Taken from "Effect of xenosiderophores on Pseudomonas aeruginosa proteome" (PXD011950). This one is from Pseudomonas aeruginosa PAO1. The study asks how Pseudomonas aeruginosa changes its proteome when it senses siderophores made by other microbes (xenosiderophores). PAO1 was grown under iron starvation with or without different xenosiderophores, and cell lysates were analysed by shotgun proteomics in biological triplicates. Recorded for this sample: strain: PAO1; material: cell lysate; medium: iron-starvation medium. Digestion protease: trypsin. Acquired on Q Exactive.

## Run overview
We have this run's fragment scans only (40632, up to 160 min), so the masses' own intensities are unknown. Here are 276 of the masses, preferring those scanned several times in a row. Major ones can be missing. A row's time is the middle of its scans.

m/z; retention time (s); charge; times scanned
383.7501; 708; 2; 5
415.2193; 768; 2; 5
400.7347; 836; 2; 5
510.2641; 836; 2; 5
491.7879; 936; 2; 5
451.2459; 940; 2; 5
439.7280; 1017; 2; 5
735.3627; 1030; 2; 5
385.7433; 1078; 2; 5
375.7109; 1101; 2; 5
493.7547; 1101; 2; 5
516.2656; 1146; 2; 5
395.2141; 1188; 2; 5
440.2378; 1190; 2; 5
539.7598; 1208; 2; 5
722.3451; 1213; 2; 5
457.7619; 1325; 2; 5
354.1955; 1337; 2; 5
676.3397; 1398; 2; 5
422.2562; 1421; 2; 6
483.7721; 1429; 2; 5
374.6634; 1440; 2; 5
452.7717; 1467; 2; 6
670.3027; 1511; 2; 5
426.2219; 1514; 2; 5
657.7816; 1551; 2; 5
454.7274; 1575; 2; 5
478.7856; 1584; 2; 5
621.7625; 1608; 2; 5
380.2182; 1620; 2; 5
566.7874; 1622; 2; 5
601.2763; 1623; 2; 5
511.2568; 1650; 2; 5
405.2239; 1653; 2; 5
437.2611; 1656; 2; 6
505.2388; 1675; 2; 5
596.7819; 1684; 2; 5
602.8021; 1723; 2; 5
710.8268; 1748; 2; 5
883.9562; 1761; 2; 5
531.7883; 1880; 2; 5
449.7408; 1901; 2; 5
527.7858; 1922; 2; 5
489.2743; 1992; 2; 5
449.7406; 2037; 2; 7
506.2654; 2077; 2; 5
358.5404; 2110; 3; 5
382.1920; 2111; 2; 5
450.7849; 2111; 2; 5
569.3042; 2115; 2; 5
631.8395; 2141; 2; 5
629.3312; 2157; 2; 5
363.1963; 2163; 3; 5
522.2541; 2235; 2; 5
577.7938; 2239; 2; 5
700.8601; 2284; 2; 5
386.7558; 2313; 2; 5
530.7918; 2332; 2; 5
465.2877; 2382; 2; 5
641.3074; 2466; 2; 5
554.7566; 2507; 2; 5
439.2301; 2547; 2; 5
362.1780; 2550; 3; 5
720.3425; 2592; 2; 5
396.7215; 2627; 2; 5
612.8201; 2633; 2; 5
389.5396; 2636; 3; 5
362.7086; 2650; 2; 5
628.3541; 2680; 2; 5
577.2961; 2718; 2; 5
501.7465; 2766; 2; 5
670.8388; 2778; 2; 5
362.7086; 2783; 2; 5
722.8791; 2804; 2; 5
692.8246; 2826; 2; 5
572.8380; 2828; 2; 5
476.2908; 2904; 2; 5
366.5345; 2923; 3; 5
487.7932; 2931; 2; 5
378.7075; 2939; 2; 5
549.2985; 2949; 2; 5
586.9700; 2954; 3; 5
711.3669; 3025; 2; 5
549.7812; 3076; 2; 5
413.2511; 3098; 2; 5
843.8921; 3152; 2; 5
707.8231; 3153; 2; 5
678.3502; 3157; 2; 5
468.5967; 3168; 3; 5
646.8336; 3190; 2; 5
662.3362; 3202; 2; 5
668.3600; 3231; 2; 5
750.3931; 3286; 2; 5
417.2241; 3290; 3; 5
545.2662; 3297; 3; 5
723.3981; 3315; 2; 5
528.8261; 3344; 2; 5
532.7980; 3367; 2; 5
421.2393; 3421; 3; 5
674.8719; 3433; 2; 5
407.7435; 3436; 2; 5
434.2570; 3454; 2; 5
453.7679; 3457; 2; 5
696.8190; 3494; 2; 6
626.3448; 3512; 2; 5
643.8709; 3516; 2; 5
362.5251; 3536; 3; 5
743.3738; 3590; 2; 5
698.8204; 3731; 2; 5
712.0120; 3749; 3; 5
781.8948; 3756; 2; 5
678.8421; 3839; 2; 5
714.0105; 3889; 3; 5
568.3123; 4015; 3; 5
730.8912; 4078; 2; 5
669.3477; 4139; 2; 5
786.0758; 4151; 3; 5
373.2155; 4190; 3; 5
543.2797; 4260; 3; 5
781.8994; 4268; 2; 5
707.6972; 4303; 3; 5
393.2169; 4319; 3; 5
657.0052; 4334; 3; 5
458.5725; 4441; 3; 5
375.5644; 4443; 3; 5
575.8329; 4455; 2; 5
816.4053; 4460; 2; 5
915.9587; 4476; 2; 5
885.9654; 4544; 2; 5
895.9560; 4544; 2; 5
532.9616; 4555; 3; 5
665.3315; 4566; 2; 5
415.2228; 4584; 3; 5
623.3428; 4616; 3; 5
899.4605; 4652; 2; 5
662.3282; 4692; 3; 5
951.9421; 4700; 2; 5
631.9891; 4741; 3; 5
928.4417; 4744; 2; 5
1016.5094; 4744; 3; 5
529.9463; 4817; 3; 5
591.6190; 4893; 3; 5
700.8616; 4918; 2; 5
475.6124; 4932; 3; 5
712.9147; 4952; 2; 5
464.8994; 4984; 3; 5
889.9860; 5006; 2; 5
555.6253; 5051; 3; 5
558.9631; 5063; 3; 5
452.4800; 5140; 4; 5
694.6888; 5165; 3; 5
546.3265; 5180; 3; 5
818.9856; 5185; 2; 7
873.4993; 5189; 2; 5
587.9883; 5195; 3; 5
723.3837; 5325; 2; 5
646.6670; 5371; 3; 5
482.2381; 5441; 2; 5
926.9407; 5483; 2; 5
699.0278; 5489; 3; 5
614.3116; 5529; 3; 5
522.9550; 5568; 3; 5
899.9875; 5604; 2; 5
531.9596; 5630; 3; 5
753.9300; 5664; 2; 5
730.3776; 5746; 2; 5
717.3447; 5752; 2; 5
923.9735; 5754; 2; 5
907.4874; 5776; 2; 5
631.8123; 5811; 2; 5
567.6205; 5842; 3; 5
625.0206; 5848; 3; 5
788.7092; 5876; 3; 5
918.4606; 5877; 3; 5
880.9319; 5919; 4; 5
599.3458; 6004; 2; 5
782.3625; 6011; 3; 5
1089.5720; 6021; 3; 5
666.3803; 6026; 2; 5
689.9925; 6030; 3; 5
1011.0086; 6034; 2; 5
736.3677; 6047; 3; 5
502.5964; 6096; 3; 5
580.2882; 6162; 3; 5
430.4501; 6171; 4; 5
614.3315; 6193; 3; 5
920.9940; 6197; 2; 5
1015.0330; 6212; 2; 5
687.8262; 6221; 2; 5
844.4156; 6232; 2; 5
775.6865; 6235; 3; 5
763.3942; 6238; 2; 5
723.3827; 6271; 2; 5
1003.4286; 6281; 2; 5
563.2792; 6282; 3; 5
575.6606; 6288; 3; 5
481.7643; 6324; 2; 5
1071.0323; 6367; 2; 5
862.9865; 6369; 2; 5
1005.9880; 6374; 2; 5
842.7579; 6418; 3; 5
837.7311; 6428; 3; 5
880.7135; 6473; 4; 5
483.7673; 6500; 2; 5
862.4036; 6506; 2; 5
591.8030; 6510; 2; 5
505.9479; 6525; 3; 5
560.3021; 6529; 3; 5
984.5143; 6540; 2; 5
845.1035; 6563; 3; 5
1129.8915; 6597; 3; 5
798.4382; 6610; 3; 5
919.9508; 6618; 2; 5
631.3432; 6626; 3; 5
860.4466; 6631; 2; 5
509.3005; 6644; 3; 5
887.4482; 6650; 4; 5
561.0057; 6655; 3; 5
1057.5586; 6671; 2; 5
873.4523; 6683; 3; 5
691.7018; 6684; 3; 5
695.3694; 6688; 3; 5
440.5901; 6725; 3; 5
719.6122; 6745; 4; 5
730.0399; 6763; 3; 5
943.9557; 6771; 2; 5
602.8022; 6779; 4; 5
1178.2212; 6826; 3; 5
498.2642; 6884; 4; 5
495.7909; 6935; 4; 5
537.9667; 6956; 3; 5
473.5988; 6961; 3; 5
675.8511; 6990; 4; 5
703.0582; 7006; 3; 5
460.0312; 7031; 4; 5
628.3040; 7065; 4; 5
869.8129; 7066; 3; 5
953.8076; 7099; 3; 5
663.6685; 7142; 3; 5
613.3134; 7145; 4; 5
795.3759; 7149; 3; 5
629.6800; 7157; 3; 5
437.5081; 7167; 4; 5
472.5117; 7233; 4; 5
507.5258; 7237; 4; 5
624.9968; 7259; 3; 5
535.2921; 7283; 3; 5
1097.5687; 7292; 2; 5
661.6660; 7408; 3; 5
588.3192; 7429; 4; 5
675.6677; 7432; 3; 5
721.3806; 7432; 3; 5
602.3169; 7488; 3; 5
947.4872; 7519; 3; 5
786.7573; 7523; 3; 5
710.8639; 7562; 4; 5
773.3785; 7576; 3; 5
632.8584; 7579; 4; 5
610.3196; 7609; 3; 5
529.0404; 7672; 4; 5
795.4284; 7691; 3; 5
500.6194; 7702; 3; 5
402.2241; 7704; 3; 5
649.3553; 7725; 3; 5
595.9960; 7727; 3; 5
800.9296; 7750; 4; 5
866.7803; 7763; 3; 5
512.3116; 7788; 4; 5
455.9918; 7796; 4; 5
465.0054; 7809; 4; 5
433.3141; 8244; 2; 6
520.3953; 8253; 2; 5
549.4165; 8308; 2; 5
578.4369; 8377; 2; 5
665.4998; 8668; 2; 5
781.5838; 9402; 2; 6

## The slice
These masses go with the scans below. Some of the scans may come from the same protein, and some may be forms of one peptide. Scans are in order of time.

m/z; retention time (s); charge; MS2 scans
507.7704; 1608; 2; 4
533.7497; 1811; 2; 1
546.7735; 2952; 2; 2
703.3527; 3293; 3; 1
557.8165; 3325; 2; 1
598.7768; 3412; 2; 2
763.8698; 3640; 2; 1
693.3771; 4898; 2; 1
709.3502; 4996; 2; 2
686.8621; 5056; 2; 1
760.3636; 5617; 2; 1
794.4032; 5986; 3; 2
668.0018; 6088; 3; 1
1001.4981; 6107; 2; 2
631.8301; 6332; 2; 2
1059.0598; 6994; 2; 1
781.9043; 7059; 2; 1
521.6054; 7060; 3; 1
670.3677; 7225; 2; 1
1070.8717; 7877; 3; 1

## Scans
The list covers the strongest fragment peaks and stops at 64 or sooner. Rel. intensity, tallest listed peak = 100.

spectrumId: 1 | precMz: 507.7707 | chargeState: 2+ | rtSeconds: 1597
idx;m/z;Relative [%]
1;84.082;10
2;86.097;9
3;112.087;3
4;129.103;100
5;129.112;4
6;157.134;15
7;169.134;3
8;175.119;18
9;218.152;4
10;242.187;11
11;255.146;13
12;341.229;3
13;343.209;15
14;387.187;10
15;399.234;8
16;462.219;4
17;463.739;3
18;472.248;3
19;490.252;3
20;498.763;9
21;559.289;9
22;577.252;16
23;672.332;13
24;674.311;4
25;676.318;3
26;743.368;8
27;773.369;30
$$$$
Annotated peaks:
- y_1 +R, 175.119
- y_3 +AP, 343.209
- y_4 +E, 472.248
- y_5 +S, 559.289
- y_6 +D, 674.311
- b_3 +ALR, 341.229
- b_6 +DSE, 672.332
- b_7 +A, 743.368
- y_2-17, 255.146
- y_8-17^2, 463.739
- a_2, 157.134
- p-18^2, 498.763
- immonium L/I, 86.097
- immonium R-17, 112.087
- immonium R, 129.112
Peptide call: ALRDSEAPR - 99%

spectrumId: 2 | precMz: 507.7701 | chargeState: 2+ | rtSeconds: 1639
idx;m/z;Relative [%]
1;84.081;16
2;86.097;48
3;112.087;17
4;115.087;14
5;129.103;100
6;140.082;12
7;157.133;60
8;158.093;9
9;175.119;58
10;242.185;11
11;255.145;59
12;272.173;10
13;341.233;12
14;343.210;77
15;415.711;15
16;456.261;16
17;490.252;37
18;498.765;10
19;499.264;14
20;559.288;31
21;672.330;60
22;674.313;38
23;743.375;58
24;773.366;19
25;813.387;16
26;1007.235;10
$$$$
Same precursor as scan 1. Shared peaks include scan 1's b_3, b_6, b_7, y_1, y_3, y_5 and y_6.
Annotated peaks:
- y_1 +R, 175.119
- y_2 +P, 272.173
- y_3 +A, 343.210
- y_5 +SE, 559.288
- y_6 +D, 674.313
- y_7^2 +R, 415.711
- b_3 +ALR, 341.233
- b_4 +D, 456.261
- b_6 +SE, 672.330
- b_7 +A, 743.375
- y_1-17, 158.093
- y_2-17, 255.145
- y_7-17, 813.387
- a_2, 157.133
- p-18^2, 498.765
- p-17^2, 499.264
- immonium L/I, 86.097
- immonium R-17, 112.087
Peptide call: ALRDSEAPR - 99%

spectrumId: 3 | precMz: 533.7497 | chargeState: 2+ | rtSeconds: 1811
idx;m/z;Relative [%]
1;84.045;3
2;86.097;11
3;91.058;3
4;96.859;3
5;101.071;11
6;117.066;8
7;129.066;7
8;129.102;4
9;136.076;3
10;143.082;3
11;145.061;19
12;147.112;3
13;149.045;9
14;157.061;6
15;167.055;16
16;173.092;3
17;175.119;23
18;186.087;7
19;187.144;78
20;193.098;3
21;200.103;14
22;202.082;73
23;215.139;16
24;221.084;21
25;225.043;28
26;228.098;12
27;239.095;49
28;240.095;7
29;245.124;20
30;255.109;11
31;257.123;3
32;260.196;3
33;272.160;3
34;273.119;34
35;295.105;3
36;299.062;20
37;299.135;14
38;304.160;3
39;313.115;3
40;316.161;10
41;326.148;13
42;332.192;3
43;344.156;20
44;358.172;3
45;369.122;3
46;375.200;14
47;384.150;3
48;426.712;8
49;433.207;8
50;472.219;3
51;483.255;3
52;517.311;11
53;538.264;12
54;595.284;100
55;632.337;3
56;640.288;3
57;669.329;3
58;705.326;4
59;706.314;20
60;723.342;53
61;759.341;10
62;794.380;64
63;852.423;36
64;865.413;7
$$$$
Annotated peaks:
- y_1 +R, 175.119
- y_2 +E, 304.160
- y_3 +A, 375.200
- y_4 +Y, 538.264
- y_5 +G, 595.284
- y_6 +Q, 723.342
- y_7 +A, 794.380
- y_8 +A, 865.413
- b_2 +SG, 145.061
- b_3 +G, 202.082
- b_4 +A, 273.119
- b_5 +A, 344.156
- b_6 +Q, 472.219
- y_3-17, 358.172
- y_6-18, 705.326
- y_6-17, 706.314
- b_4-18, 255.109
- b_5-18, 326.148
- a_2, 117.066
- a_4, 245.124
- a_5, 316.161
- int. GA, 129.066
- int. AA, 143.082
- int. QG, 186.087
- int. AQ, 200.103
- int. AQG, 257.123
- immonium E-18, 84.045
- immonium Q, 101.071
- immonium Y, 136.076
Peptide call: SGGAAQGYAER - 99%

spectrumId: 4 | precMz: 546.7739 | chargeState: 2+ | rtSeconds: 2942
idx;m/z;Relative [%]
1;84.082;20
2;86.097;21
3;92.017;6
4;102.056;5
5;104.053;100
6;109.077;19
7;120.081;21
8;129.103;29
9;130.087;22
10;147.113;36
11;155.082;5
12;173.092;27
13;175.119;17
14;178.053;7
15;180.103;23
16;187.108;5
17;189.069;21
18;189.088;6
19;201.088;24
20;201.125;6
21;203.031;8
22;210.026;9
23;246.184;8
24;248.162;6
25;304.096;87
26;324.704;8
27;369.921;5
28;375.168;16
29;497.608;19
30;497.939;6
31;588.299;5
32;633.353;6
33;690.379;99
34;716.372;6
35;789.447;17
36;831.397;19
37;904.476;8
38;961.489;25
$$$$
Annotated peaks:
- y_1 +K, 147.113
- y_2 +T, 248.162
- y_6, 633.353
- y_7 +G, 690.379
- y_8 +V, 789.447
- y_9 +D, 904.476
- y_10 +G, 961.489
- b_2 +MG, 189.069
- b_3 +D, 304.096
- y_1-18, 129.103
- y_1-17, 130.087
- immonium K-17, 84.082
- immonium L/I, 86.097
- immonium M, 104.053
Peptide call: MGDVGSGQLTK - 99%

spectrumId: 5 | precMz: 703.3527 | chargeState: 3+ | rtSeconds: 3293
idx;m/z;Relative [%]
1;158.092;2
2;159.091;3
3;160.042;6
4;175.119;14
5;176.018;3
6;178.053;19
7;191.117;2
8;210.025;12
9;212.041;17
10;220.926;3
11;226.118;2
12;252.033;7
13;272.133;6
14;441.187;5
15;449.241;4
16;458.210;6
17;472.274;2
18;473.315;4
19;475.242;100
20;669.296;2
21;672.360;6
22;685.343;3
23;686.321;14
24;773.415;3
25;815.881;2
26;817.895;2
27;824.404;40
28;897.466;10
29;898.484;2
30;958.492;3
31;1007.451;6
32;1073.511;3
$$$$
Annotated peaks: none
Peptide call: no reliable match

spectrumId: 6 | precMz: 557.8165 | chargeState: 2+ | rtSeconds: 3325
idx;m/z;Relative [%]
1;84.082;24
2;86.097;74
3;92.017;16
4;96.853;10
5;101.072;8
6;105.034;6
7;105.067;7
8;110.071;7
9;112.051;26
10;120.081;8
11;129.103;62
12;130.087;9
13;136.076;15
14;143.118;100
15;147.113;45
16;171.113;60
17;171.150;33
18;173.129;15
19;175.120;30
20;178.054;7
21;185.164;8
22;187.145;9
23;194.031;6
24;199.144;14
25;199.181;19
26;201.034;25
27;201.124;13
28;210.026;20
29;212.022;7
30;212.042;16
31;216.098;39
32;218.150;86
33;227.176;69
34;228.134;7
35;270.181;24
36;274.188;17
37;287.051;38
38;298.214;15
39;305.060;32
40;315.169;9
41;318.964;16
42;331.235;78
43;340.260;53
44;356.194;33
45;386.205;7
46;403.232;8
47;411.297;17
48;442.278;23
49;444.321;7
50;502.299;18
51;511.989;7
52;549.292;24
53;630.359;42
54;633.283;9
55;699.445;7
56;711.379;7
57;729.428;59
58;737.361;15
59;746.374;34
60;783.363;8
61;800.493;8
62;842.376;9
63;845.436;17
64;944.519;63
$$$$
Annotated peaks:
- y_1 +R, 175.120
- y_2 +V, 274.188
- y_3 +E, 403.232
- y_4 +V, 502.299
- y_5 +Q, 630.359
- y_6 +V, 729.428
- y_8 +SQ, 944.519
- b_2 +AV, 171.113
- b_4 +SQ, 386.205
- a_2, 143.118
- int. VSQ, 315.169
- int. QVQ, 356.194
- immonium Q, 101.072
Peptide call: AVSQVQVEVR - 99%
Looks chimeric with: AVVVLDEQNK, 2+, precursor 557.81. Ions: y_1 147.113, b_3 270.181, y_5 633.283, y_6 746.374, y_7 845.436

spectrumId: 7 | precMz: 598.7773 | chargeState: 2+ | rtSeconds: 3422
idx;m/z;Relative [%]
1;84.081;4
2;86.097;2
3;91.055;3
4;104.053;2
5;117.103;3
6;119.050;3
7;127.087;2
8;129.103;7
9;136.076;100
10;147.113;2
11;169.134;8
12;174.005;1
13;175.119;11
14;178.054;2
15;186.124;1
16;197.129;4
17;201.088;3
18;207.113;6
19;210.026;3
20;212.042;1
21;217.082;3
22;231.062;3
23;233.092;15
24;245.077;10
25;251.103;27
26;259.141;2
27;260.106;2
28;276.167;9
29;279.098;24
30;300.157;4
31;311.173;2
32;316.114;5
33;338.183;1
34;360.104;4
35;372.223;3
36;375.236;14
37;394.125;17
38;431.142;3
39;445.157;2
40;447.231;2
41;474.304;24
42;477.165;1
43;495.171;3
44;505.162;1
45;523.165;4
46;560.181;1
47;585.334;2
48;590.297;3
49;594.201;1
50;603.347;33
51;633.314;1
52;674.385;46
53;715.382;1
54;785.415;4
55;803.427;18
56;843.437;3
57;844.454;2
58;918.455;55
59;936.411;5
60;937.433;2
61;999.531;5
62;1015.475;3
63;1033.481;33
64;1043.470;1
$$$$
Annotated peaks:
- y_1 +R, 175.119
- y_2 +T, 276.167
- y_3 +V, 375.236
- y_4 +V, 474.304
- y_5 +E, 603.347
- y_6 +A, 674.385
- y_7 +E, 803.427
- y_8 +D, 918.455
- y_9 +D, 1033.481
- b_2 +YD, 279.098
- b_3 +D, 394.125
- b_4 +E, 523.165
- b_5 +A, 594.201
- y_2-17, 259.141
- y_5-18, 585.334
- y_7-18, 785.415
- y_9-18, 1015.475
- b_4-18, 505.162
- a_2, 251.103
- a_4, 495.171
- int. EA, 201.088
- int. DE-28, 217.082
- int. DD, 231.062
- int. DE, 245.077
- int. AEV, 300.157
- int. DEA, 316.114
- int. DDE, 360.104
- int. DDEA, 431.142
- int. DEAE, 445.157
- immonium Y, 136.076
Peptide call: YDDEAEVVTR - 99%

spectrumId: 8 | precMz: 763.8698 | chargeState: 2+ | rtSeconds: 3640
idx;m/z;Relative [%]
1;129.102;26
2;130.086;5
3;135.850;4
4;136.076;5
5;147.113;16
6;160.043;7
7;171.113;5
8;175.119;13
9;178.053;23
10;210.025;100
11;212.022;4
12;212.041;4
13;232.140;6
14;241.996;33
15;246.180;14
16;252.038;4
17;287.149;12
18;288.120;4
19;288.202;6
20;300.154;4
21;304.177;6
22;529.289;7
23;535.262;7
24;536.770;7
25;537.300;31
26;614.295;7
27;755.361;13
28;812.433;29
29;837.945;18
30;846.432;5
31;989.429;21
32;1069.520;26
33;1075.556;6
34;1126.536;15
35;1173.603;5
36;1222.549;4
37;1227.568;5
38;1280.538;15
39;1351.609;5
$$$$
Annotated peaks:
- y_1 +R, 175.119
- y_2 +G, 232.140
- y_7, 812.433
- y_9 +PC[Carbamidomethyl], 1069.520
- y_9^2, 535.262
- y_10 +G, 1126.536
- y_11^2 +T, 614.295
- b_2 +LG, 171.113
- b_3 +E, 300.154
- p-17^2, 755.361
- int. GET, 288.120
Peptide call: LGETGPC[Carbamidomethyl]PQNQLGR - 95%

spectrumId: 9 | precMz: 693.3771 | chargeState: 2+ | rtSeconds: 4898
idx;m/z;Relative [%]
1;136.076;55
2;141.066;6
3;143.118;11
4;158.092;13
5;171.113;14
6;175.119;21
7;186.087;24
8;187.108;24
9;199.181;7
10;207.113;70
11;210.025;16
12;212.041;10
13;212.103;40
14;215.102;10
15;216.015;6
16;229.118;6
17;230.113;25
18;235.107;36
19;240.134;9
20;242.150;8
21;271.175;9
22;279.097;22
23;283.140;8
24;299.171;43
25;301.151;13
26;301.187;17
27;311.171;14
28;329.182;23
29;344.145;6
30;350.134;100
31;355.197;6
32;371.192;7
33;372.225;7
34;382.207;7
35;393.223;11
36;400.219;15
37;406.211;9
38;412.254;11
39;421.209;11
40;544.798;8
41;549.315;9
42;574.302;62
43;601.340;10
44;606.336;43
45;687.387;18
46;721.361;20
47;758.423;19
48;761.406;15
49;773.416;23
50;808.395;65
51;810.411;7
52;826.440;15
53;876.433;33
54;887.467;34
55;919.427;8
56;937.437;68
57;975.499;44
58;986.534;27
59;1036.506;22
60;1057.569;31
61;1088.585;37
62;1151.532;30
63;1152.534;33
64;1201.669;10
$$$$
Annotated peaks:
- y_4, 406.211
- y_6 +PA, 574.302
- y_7 +L, 687.387
- y_8 +A, 758.423
- y_9 +E, 887.467
- y_10 +V, 986.534
- y_11 +A, 1057.569
- b_3 +ASA, 230.113
- b_4 +V, 329.182
- b_5 +A, 400.219
- b_2-18, 141.066
- b_3-18, 212.103
- b_4-18, 311.171
- b_5-18, 382.207
- a_4, 301.187
- a_5, 372.225
- int. PAA, 240.134
- int. AVA, 242.150
- int. AVEA, 371.192
Peptide call: ASAVAVEALPAAGMK - 99%
Looks chimeric with: AYDVESDGGVAFR, 2+, precursor 693.32. Ions: y_1 175.119, b_2 235.107, b_3 350.134, y_3 393.223, y_5 549.315, y_6 606.336, y_7 721.361, y_8 808.395, y_9 937.437, y_10 1036.506, y_11 1151.532

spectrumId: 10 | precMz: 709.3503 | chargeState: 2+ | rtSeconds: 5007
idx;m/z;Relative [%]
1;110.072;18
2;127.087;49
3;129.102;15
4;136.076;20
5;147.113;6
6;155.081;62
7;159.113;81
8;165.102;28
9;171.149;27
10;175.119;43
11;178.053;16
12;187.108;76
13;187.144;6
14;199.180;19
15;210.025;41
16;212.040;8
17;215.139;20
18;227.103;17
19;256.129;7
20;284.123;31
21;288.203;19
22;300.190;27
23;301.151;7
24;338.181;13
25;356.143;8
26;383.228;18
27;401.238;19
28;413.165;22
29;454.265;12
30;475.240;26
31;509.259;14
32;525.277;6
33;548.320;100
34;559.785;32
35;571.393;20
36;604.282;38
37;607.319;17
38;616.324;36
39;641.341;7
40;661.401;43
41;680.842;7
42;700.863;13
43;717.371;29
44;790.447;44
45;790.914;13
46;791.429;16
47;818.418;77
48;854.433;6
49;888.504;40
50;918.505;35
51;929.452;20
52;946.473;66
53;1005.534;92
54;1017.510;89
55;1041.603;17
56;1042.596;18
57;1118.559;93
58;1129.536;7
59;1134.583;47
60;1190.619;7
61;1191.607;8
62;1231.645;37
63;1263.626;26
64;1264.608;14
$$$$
Annotated peaks:
- y_1 +R, 175.119
- y_2 +I, 288.203
- y_4 +PY, 548.320
- y_5 +L, 661.401
- y_6 +E, 790.447
- y_7 +Q, 918.505
- y_8 +S, 1005.534
- y_9 +E, 1134.583
- y_10 +E, 1263.626
- y_11^2 +P, 680.842
- b_2 +GP, 155.081
- b_3 +E, 284.123
- b_4 +E, 413.165
- a_2, 127.087
- a_3, 256.129
- int. PEE, 356.143
- immonium Y, 136.076
Peptide call: GPEESQELPYIR - 99%
Looks chimeric with: SVLTAQTIEHYR, 2+, precursor 709.38. Ions: b_2 187.108, b_3 300.190, y_2 338.181, b_4 401.238, y_3 475.240, y_4 604.282, y_5 717.371, y_6 818.418, y_7 946.473, y_8 1017.510, y_9 1118.559, y_10 1231.645

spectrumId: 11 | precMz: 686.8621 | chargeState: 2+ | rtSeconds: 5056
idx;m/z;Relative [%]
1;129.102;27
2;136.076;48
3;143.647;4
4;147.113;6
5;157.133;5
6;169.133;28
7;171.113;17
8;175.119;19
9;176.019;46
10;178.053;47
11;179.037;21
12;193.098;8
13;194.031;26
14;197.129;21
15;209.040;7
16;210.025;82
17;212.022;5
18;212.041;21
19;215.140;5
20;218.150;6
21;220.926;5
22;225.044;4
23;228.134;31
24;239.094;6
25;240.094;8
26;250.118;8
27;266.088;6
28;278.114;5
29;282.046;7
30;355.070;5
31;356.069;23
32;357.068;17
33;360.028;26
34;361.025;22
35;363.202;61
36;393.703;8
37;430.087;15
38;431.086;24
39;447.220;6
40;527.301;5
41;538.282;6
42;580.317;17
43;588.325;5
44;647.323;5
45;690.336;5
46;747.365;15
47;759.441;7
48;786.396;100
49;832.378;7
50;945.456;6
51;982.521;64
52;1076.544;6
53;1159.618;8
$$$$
Annotated peaks:
- y_1 +K, 147.113
- y_2 +A, 218.150
- y_4 +ND, 447.220
- y_7 +PLE, 786.396
- y_7^2, 393.703
- y_9 +PV, 982.521
- b_2 +LG, 171.113
- b_3 +G, 228.134
- y_1-18, 129.102
- int. GGY, 278.114
- immonium Y, 136.076
Peptide call: LGGYPVPLENDAK - 99%

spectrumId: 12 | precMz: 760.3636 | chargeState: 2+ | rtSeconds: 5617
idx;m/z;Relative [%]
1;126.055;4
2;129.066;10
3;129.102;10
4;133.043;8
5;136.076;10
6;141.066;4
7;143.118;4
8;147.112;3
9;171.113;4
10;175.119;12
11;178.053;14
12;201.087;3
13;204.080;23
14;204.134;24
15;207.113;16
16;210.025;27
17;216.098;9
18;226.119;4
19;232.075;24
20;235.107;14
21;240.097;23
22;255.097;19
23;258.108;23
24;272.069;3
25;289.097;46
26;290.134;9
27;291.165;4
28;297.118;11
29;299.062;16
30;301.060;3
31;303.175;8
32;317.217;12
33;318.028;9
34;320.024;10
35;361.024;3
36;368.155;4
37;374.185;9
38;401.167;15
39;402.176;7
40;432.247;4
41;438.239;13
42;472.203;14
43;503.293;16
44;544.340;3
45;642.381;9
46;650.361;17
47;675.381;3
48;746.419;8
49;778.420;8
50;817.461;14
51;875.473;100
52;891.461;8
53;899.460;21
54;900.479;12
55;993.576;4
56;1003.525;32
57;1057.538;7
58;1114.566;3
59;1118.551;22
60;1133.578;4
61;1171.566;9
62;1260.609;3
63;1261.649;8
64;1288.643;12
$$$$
Annotated peaks:
- y_1 +K, 147.112
- y_2 +G, 204.134
- y_3 +I, 317.217
- y_5 +QV, 544.340
- y_6 +M, 675.381
- y_7 +A, 746.419
- y_8 +A, 817.461
- y_10 +GE, 1003.525
- y_11 +D, 1118.551
- y_13 +GL, 1288.643
- b_2 +C[Carbamidomethyl]A, 232.075
- b_3 +G, 289.097
- b_4 +L, 402.176
- y_1-18, 129.102
- a_1, 133.043
- a_2, 204.080
- a_4, 374.185
- int. GEA-18, 240.097
- int. GEA, 258.108
Peptide call: C[Carbamidomethyl]AGLDGEAAMQVIGK - 99%

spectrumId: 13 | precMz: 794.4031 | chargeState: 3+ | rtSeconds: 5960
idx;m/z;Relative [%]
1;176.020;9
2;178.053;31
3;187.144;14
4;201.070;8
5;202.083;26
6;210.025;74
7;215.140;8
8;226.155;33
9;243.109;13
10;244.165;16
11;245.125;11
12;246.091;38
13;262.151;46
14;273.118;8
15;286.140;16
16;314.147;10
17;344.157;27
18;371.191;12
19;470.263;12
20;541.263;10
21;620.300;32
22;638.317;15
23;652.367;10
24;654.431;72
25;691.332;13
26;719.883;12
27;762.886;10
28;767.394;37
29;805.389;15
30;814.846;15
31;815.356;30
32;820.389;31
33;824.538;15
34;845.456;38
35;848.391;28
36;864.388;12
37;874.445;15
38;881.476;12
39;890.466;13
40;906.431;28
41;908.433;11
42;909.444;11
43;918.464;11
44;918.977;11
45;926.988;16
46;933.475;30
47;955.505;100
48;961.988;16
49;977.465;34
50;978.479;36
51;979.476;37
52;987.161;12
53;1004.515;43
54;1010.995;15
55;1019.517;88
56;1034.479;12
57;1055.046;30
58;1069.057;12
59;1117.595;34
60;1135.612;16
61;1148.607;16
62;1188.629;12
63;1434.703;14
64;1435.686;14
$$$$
Relative to scan 3, this peptide measures about 1314.70 Da heavier. Shared peaks include scan 3's b_3, b_4 and b_5.
Annotated peaks:
- y_6, 654.431
- y_8 +AV, 824.538
- y_15^2, 845.456
- y_16^2 +Y, 926.988
- y_17^2 +G, 955.505
- y_19^2 +AQ, 1055.046
- b_3 +SGG, 202.083
- b_4 +A, 273.118
- b_5 +A, 344.157
- b_17^2, 864.388
- a_4, 245.125
Peptide call: SGGAAQGYAERHDEQAVPVIGLR - 90%

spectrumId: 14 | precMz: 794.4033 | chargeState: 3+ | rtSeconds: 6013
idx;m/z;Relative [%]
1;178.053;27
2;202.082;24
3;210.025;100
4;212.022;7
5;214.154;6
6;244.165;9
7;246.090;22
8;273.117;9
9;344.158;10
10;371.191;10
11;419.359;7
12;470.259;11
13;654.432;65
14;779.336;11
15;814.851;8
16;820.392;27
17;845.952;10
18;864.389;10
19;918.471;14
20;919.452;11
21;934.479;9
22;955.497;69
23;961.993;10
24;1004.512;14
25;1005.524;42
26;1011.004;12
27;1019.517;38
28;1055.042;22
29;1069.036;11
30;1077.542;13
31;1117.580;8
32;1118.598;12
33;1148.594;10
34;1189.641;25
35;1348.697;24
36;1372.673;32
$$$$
The same precursor as scan 13. Recurring here: that scan's b_3, b_4, b_5, b_17^2, y_6, y_17^2 and y_19^2.
Annotated peaks:
- y_6, 654.432
- y_17^2, 955.497
- y_18^2 +Q, 1019.517
- y_19^2 +A, 1055.042
- b_3 +SGG, 202.082
- b_4 +A, 273.117
- b_5 +A, 344.158
- b_15^2, 779.336
- b_16^2 +A, 814.851
- b_17^2 +V, 864.389
- y_16-17^2, 918.471
- y_18-17^2, 1011.004
Peptide call: SGGAAQGYAERHDEQAVPVIGLR - 90%

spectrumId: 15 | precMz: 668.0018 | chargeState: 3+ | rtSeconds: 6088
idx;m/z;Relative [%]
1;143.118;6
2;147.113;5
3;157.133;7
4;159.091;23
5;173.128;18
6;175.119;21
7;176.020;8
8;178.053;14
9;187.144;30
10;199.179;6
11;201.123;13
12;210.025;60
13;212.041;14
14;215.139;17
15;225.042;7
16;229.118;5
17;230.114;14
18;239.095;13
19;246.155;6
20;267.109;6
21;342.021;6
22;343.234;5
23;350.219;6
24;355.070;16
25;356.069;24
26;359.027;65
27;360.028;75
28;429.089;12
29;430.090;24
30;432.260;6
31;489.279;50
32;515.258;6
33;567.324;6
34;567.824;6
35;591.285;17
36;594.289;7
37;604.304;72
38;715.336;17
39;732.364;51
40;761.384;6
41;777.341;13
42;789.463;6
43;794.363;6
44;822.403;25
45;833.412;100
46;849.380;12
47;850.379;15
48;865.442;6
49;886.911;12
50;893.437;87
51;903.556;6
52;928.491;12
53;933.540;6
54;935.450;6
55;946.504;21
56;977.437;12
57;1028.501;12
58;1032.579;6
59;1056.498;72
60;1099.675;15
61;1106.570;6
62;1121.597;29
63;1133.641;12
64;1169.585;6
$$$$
Annotated peaks:
- y_1 +R, 175.119
- y_2 +A, 246.155
- y_4 +SV, 432.260
- y_5 +G, 489.279
- y_6 +D, 604.304
- y_7 +Q, 732.364
- y_8 +T, 833.412
- y_9 +L, 946.504
- b_3 +VLH, 350.219
- b_5 +ED, 594.289
- b_7 +LD, 822.403
- b_8 +A, 893.437
- b_9 +Y, 1056.498
- b_10 +L, 1169.585
- y_7-17, 715.336
- y_9-18, 928.491
- y_16-17^2, 886.911
- a_8, 865.442
- a_9, 1028.501
- int. LT-28, 187.144
- int. DL-28, 201.123
- int. LT, 215.139
- int. DL, 229.118
- int. TQ, 230.114
- int. HE, 267.109
Peptide call: VLHEDLDAYLTQDGSVAR - 99%

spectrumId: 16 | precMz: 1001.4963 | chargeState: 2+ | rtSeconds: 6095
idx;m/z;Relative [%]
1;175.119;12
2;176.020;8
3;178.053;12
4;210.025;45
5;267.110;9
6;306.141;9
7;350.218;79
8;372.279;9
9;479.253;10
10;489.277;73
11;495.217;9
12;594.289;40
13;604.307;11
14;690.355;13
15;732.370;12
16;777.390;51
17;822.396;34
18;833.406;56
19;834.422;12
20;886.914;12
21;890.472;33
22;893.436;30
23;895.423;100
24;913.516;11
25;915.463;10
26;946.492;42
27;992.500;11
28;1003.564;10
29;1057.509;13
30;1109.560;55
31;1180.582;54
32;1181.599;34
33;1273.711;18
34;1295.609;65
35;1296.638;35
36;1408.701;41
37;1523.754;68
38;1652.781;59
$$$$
Same neutral mass as scan 15, at another charge and at about the same time. The peaks in common include scan 15's b_7, b_8, y_1, y_5, y_6, y_7, y_8 and y_9.
Annotated peaks:
- y_1 +R, 175.119
- y_5, 489.277
- y_6 +D, 604.307
- y_7 +Q, 732.370
- y_8 +T, 833.406
- y_9 +L, 946.492
- y_10 +Y, 1109.560
- y_11 +A, 1180.582
- y_12 +D, 1295.609
- y_13 +L, 1408.701
- y_14 +D, 1523.754
- y_15 +E, 1652.781
- y_16^2 +H, 895.423
- b_3 +VLH, 350.218
- b_4 +E, 479.253
- b_5 +D, 594.289
- b_7 +LD, 822.396
- b_8 +A, 893.436
- y_16-17^2, 886.914
- p-18^2, 992.500
- int. HE, 267.110
- int. LHED, 495.217
Peptide call: VLHEDLDAYLTQDGSVAR - 99%

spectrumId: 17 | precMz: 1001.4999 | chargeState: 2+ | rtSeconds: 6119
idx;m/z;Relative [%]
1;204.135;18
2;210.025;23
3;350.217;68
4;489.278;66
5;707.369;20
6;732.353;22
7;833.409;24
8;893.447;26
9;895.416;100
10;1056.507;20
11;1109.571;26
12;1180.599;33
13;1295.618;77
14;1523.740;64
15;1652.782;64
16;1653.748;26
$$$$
The same neutral mass as scan 15, at another charge. Recurring here: that scan's b_3, b_8, b_9, y_5, y_7 and y_8.
Annotated peaks:
- y_5, 489.278
- y_7 +QD, 732.353
- y_8 +T, 833.409
- y_10 +YL, 1109.571
- y_11 +A, 1180.599
- y_12 +D, 1295.618
- y_14 +DL, 1523.740
- y_15 +E, 1652.782
- y_16^2 +H, 895.416
- b_3 +VLH, 350.217
- b_6 +EDL, 707.369
- b_8 +DA, 893.447
- b_9 +Y, 1056.507
Peptide call: VLHEDLDAYLTQDGSVAR - 99%

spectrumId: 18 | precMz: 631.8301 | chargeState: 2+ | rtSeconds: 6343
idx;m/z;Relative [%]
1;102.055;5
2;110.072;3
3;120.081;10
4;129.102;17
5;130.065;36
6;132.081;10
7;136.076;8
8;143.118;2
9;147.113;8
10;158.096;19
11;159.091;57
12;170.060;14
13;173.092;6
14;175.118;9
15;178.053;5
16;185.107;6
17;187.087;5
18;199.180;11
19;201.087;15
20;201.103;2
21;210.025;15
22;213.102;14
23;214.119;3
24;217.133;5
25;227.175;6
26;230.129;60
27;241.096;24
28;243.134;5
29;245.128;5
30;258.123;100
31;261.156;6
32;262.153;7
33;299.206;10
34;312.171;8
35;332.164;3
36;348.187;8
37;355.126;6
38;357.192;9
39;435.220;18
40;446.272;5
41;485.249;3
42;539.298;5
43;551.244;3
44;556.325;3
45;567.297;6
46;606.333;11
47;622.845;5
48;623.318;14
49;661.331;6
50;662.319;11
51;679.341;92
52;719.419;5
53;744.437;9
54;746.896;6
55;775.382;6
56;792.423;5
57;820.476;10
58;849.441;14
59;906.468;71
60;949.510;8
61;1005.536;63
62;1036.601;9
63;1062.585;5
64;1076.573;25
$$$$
Annotated peaks:
- y_1 +K, 147.113
- y_2 +N, 261.156
- y_3 +S, 348.187
- y_4 +S, 435.220
- y_6 +PF, 679.341
- y_7 +L, 792.423
- y_8 +G, 849.441
- y_9 +G, 906.468
- y_10 +V, 1005.536
- y_11 +A, 1076.573
- b_2 +WA, 258.123
- b_3 +V, 357.192
- y_1-18, 129.102
- y_6-18, 661.331
- y_6-17, 662.319
- a_2, 230.129
- p-17^2, 623.318
- int. VGG, 214.119
- int. PF-28, 217.133
- int. PF, 245.128
- immonium F, 120.081
- immonium W, 159.091
Peptide call: WAVGGLPFSSNK - 99%

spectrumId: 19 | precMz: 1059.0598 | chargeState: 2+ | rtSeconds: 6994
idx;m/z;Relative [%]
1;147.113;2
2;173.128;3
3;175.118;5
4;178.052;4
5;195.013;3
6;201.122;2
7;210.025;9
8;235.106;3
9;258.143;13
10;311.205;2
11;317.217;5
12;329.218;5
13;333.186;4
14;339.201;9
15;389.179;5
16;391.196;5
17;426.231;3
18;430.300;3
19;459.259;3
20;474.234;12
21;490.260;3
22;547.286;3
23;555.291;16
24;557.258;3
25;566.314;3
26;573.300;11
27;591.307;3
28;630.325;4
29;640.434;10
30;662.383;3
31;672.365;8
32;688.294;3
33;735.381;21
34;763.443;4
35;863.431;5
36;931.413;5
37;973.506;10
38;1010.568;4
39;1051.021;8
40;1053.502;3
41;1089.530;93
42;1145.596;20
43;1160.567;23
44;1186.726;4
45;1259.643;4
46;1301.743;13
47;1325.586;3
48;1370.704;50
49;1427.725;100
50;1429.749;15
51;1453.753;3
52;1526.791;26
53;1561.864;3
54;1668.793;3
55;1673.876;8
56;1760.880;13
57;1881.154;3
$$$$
Annotated peaks:
- y_1 +R, 175.118
- y_3 +SA, 333.186
- y_7, 735.381
- y_8 +Q, 863.431
- y_10 +PE, 1089.530
- y_11 +A, 1160.567
- y_13 +PL, 1370.704
- y_14 +G, 1427.725
- y_15 +V, 1526.791
- y_16 +F, 1673.876
- y_17 +S, 1760.880
- b_2 +SI, 201.122
- b_3 +G, 258.143
- b_6 +VSF, 591.307
- b_4-18, 339.201
- b_5-18, 426.231
- b_6-18, 573.300
- b_7-18, 672.365
- b_11-18, 1010.568
- a_2, 173.128
- int. SF, 235.106
- int. GVSF, 391.196
Peptide call: SIGVSFVGPLAPEQPASFSAR - 99%

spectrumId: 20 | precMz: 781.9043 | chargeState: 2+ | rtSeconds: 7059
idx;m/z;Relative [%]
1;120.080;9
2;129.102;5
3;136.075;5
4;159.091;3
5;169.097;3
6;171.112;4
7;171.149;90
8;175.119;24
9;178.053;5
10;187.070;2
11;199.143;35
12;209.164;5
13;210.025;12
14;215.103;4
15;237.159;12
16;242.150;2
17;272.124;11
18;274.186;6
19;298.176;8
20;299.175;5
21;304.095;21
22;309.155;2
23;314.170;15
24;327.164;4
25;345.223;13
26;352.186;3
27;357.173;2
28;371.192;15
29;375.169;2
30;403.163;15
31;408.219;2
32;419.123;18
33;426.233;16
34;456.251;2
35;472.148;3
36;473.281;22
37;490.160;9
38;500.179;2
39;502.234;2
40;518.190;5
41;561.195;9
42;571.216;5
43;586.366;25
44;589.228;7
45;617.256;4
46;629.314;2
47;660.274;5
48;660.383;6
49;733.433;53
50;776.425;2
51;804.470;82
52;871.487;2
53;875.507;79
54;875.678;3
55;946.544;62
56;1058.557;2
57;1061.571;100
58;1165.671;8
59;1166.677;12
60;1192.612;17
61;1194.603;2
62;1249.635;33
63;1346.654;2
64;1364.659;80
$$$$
Annotated peaks:
- y_1 +R, 175.119
- y_2 +V, 274.186
- y_3 +A, 345.223
- y_4 +Q, 473.281
- y_5 +I, 586.366
- y_6 +F, 733.433
- y_7 +A, 804.470
- y_8 +A, 875.507
- y_9 +A, 946.544
- y_10 +D, 1061.571
- y_11 +M, 1192.612
- y_12 +G, 1249.635
- y_13 +D, 1364.659
- b_2 +VV, 199.143
- b_3 +D, 314.170
- b_4 +G, 371.192
- b_5 +M, 502.234
- b_6 +D, 617.256
- y_4-17, 456.251
- y_13-18, 1346.654
- a_2, 171.149
- int. AV, 171.112
- int. DA, 187.070
- int. VD, 215.103
- int. IQ, 242.150
- int. VDG, 272.124
- int. DGM, 304.095
- int. VDGM, 403.163
- int. DGMD, 419.123
- immonium F, 120.080
Peptide call: VVDGMDAAAFIQAVR - 99%

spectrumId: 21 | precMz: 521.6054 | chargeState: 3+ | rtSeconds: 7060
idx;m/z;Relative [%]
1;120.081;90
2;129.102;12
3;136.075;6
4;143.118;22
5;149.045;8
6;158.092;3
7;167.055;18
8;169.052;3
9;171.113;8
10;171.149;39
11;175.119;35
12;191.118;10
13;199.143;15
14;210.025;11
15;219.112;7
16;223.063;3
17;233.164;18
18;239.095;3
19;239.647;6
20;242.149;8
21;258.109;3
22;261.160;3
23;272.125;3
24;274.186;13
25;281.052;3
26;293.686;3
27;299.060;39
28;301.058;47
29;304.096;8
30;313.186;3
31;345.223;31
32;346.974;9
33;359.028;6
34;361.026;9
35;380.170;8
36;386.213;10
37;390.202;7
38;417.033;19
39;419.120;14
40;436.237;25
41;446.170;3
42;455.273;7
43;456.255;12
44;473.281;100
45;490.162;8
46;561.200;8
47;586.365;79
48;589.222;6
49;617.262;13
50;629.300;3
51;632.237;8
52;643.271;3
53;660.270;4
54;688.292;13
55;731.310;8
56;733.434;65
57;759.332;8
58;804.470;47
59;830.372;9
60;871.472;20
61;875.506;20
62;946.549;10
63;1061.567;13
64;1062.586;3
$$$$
The same neutral mass as scan 20, at another charge and at about the same time. Shared peaks include scan 20's y_3, y_4, y_5, y_6, y_7, y_8, y_9 and y_10.
Annotated peaks:
- y_1 +R, 175.119
- y_2 +V, 274.186
- y_3 +A, 345.223
- y_4 +Q, 473.281
- y_5 +I, 586.365
- y_5^2, 293.686
- y_6 +F, 733.434
- y_7 +A, 804.470
- y_8 +A, 875.506
- y_9 +A, 946.549
- y_10 +D, 1061.567
- b_2 +VV, 199.143
- b_6, 617.262
- b_7 +A, 688.292
- b_8 +A, 759.332
- b_9 +A, 830.372
- y_1-17, 158.092
- y_4-18, 455.273
- y_4-17, 456.255
- a_2, 171.149
- int. AV-28, 143.118
- int. AV, 171.113
- int. AF-28, 191.118
- int. AF, 219.112
- int. FI-28, 233.164
- int. IQ, 242.149
- int. DAA, 258.109
- int. FI, 261.160
- int. VDG, 272.125
- int. DGM, 304.096
- int. IQA, 313.186
- int. DGMD, 419.120
- immonium F, 120.081
Peptide call: VVDGMDAAAFIQAVR - 99%

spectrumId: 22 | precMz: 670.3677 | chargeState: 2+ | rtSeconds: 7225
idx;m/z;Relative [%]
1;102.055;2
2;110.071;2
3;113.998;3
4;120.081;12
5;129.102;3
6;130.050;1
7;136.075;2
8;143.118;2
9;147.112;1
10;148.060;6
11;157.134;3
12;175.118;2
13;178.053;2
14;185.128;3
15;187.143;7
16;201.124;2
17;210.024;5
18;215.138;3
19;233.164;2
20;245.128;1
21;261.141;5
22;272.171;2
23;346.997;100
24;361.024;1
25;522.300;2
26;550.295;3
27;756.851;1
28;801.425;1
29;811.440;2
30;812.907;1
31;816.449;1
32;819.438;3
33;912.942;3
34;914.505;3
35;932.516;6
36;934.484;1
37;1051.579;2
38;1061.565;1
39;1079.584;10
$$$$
Annotated peaks:
- y_1 +E, 148.060
- y_2 +L, 261.141
- b_5, 550.295
- b_8 +PAT, 819.438
- b_9 +L, 932.516
- b_10 +F, 1079.584
- y_1-18, 130.050
- b_8-18, 801.425
- b_9-18, 914.505
- b_10-18, 1061.565
- a_2, 143.118
- a_5, 522.300
- immonium E, 102.055
- immonium H, 110.071
- immonium F, 120.081
Peptide call: GLLEHPATLFLE - 90%

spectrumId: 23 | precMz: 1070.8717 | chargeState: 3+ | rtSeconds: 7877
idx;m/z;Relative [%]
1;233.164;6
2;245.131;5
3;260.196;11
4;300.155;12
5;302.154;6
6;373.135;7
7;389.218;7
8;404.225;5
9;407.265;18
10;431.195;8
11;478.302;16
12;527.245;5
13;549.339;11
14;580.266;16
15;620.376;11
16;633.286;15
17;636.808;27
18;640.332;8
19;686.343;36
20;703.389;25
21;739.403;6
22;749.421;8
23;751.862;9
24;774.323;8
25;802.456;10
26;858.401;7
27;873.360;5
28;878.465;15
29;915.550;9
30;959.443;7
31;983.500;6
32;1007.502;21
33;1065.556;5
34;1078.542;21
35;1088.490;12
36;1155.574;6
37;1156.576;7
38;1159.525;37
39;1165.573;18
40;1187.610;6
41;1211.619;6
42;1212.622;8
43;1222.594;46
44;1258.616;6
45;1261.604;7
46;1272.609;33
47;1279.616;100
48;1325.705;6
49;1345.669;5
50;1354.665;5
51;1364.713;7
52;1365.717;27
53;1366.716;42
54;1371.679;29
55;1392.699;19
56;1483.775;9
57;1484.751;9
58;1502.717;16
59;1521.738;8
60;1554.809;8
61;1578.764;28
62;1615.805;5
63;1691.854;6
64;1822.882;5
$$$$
Annotated peaks: none
Peptide call: no confident match

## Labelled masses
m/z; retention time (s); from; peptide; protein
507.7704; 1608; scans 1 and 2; ALRDSEAPR; bkdB
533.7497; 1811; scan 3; SGGAAQGYAER; bkdB
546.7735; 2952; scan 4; MGDVGSGQLTK; Probable 3-hydroxyisobutyrate dehydrogenase (Q9I3E1)
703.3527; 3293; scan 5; unlabelled; -
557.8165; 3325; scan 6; AVSQVQVEVR; Acyl-CoA thioesterase II (Q9HZX5)
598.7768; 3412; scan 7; YDDEAEVVTR; bkdB
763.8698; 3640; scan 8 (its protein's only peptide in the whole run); LGETGPC[Carbamidomethyl]PQNQLGR; Probable transcriptional regulator (Q9I3B8) (rests on one peptide)
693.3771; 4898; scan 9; ASAVAVEALPAAGMK; Acyl-CoA thioesterase II (Q9HZX5)
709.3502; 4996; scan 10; GPEESQELPYIR; Acyl-CoA thioesterase II (Q9HZX5)
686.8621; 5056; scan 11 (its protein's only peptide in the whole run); LGGYPVPLENDAK; DUF3299 domain-containing protein (Q9HTE1) (rests on one peptide)
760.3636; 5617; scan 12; C[Carbamidomethyl]AGLDGEAAMQVIGK; Probable 3-hydroxyisobutyrate dehydrogenase (Q9I3E1)
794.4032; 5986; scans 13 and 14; SGGAAQGYAERHDEQAVPVIGLR; bkdB
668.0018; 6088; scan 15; VLHEDLDAYLTQDGSVAR; bkdB
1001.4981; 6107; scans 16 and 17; VLHEDLDAYLTQDGSVAR; bkdB
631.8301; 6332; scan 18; WAVGGLPFSSNK; Acyl-CoA thioesterase II (Q9HZX5)
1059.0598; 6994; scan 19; SIGVSFVGPLAPEQPASFSAR; Acyl-CoA thioesterase II (Q9HZX5)
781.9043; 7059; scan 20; VVDGMDAAAFIQAVR; bkdB
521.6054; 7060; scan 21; VVDGMDAAAFIQAVR; bkdB
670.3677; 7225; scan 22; GLLEHPATLFLE; bkdB
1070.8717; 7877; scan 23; unlabelled; -

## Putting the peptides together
- Scans 1, 2, 3, 7, 13, 14, 15, 16, 17, 20, 21 and 22: 7 peptides of Lipoamide acyltransferase component of branched-chain alpha-keto acid dehydrogenase complex (bkdB, Q9I1M0). These scans cover residues 122-130, 168-208, 278-287 and 402-428 of its 428 residues.
- Scans 4 and 12: 2 peptides of Probable 3-hydroxyisobutyrate dehydrogenase (PA1576, Q9I3E1). These scans cover residues 162-172 and 195-209 of its 288 residues.
- Scans 6, 9, 10, 18 and 19: 5 peptides of Acyl-CoA thioesterase II (PA2871, Q9HZX5). These scans cover residues 54-74, 81-90, 108-134 and 148-159 of its 265 residues.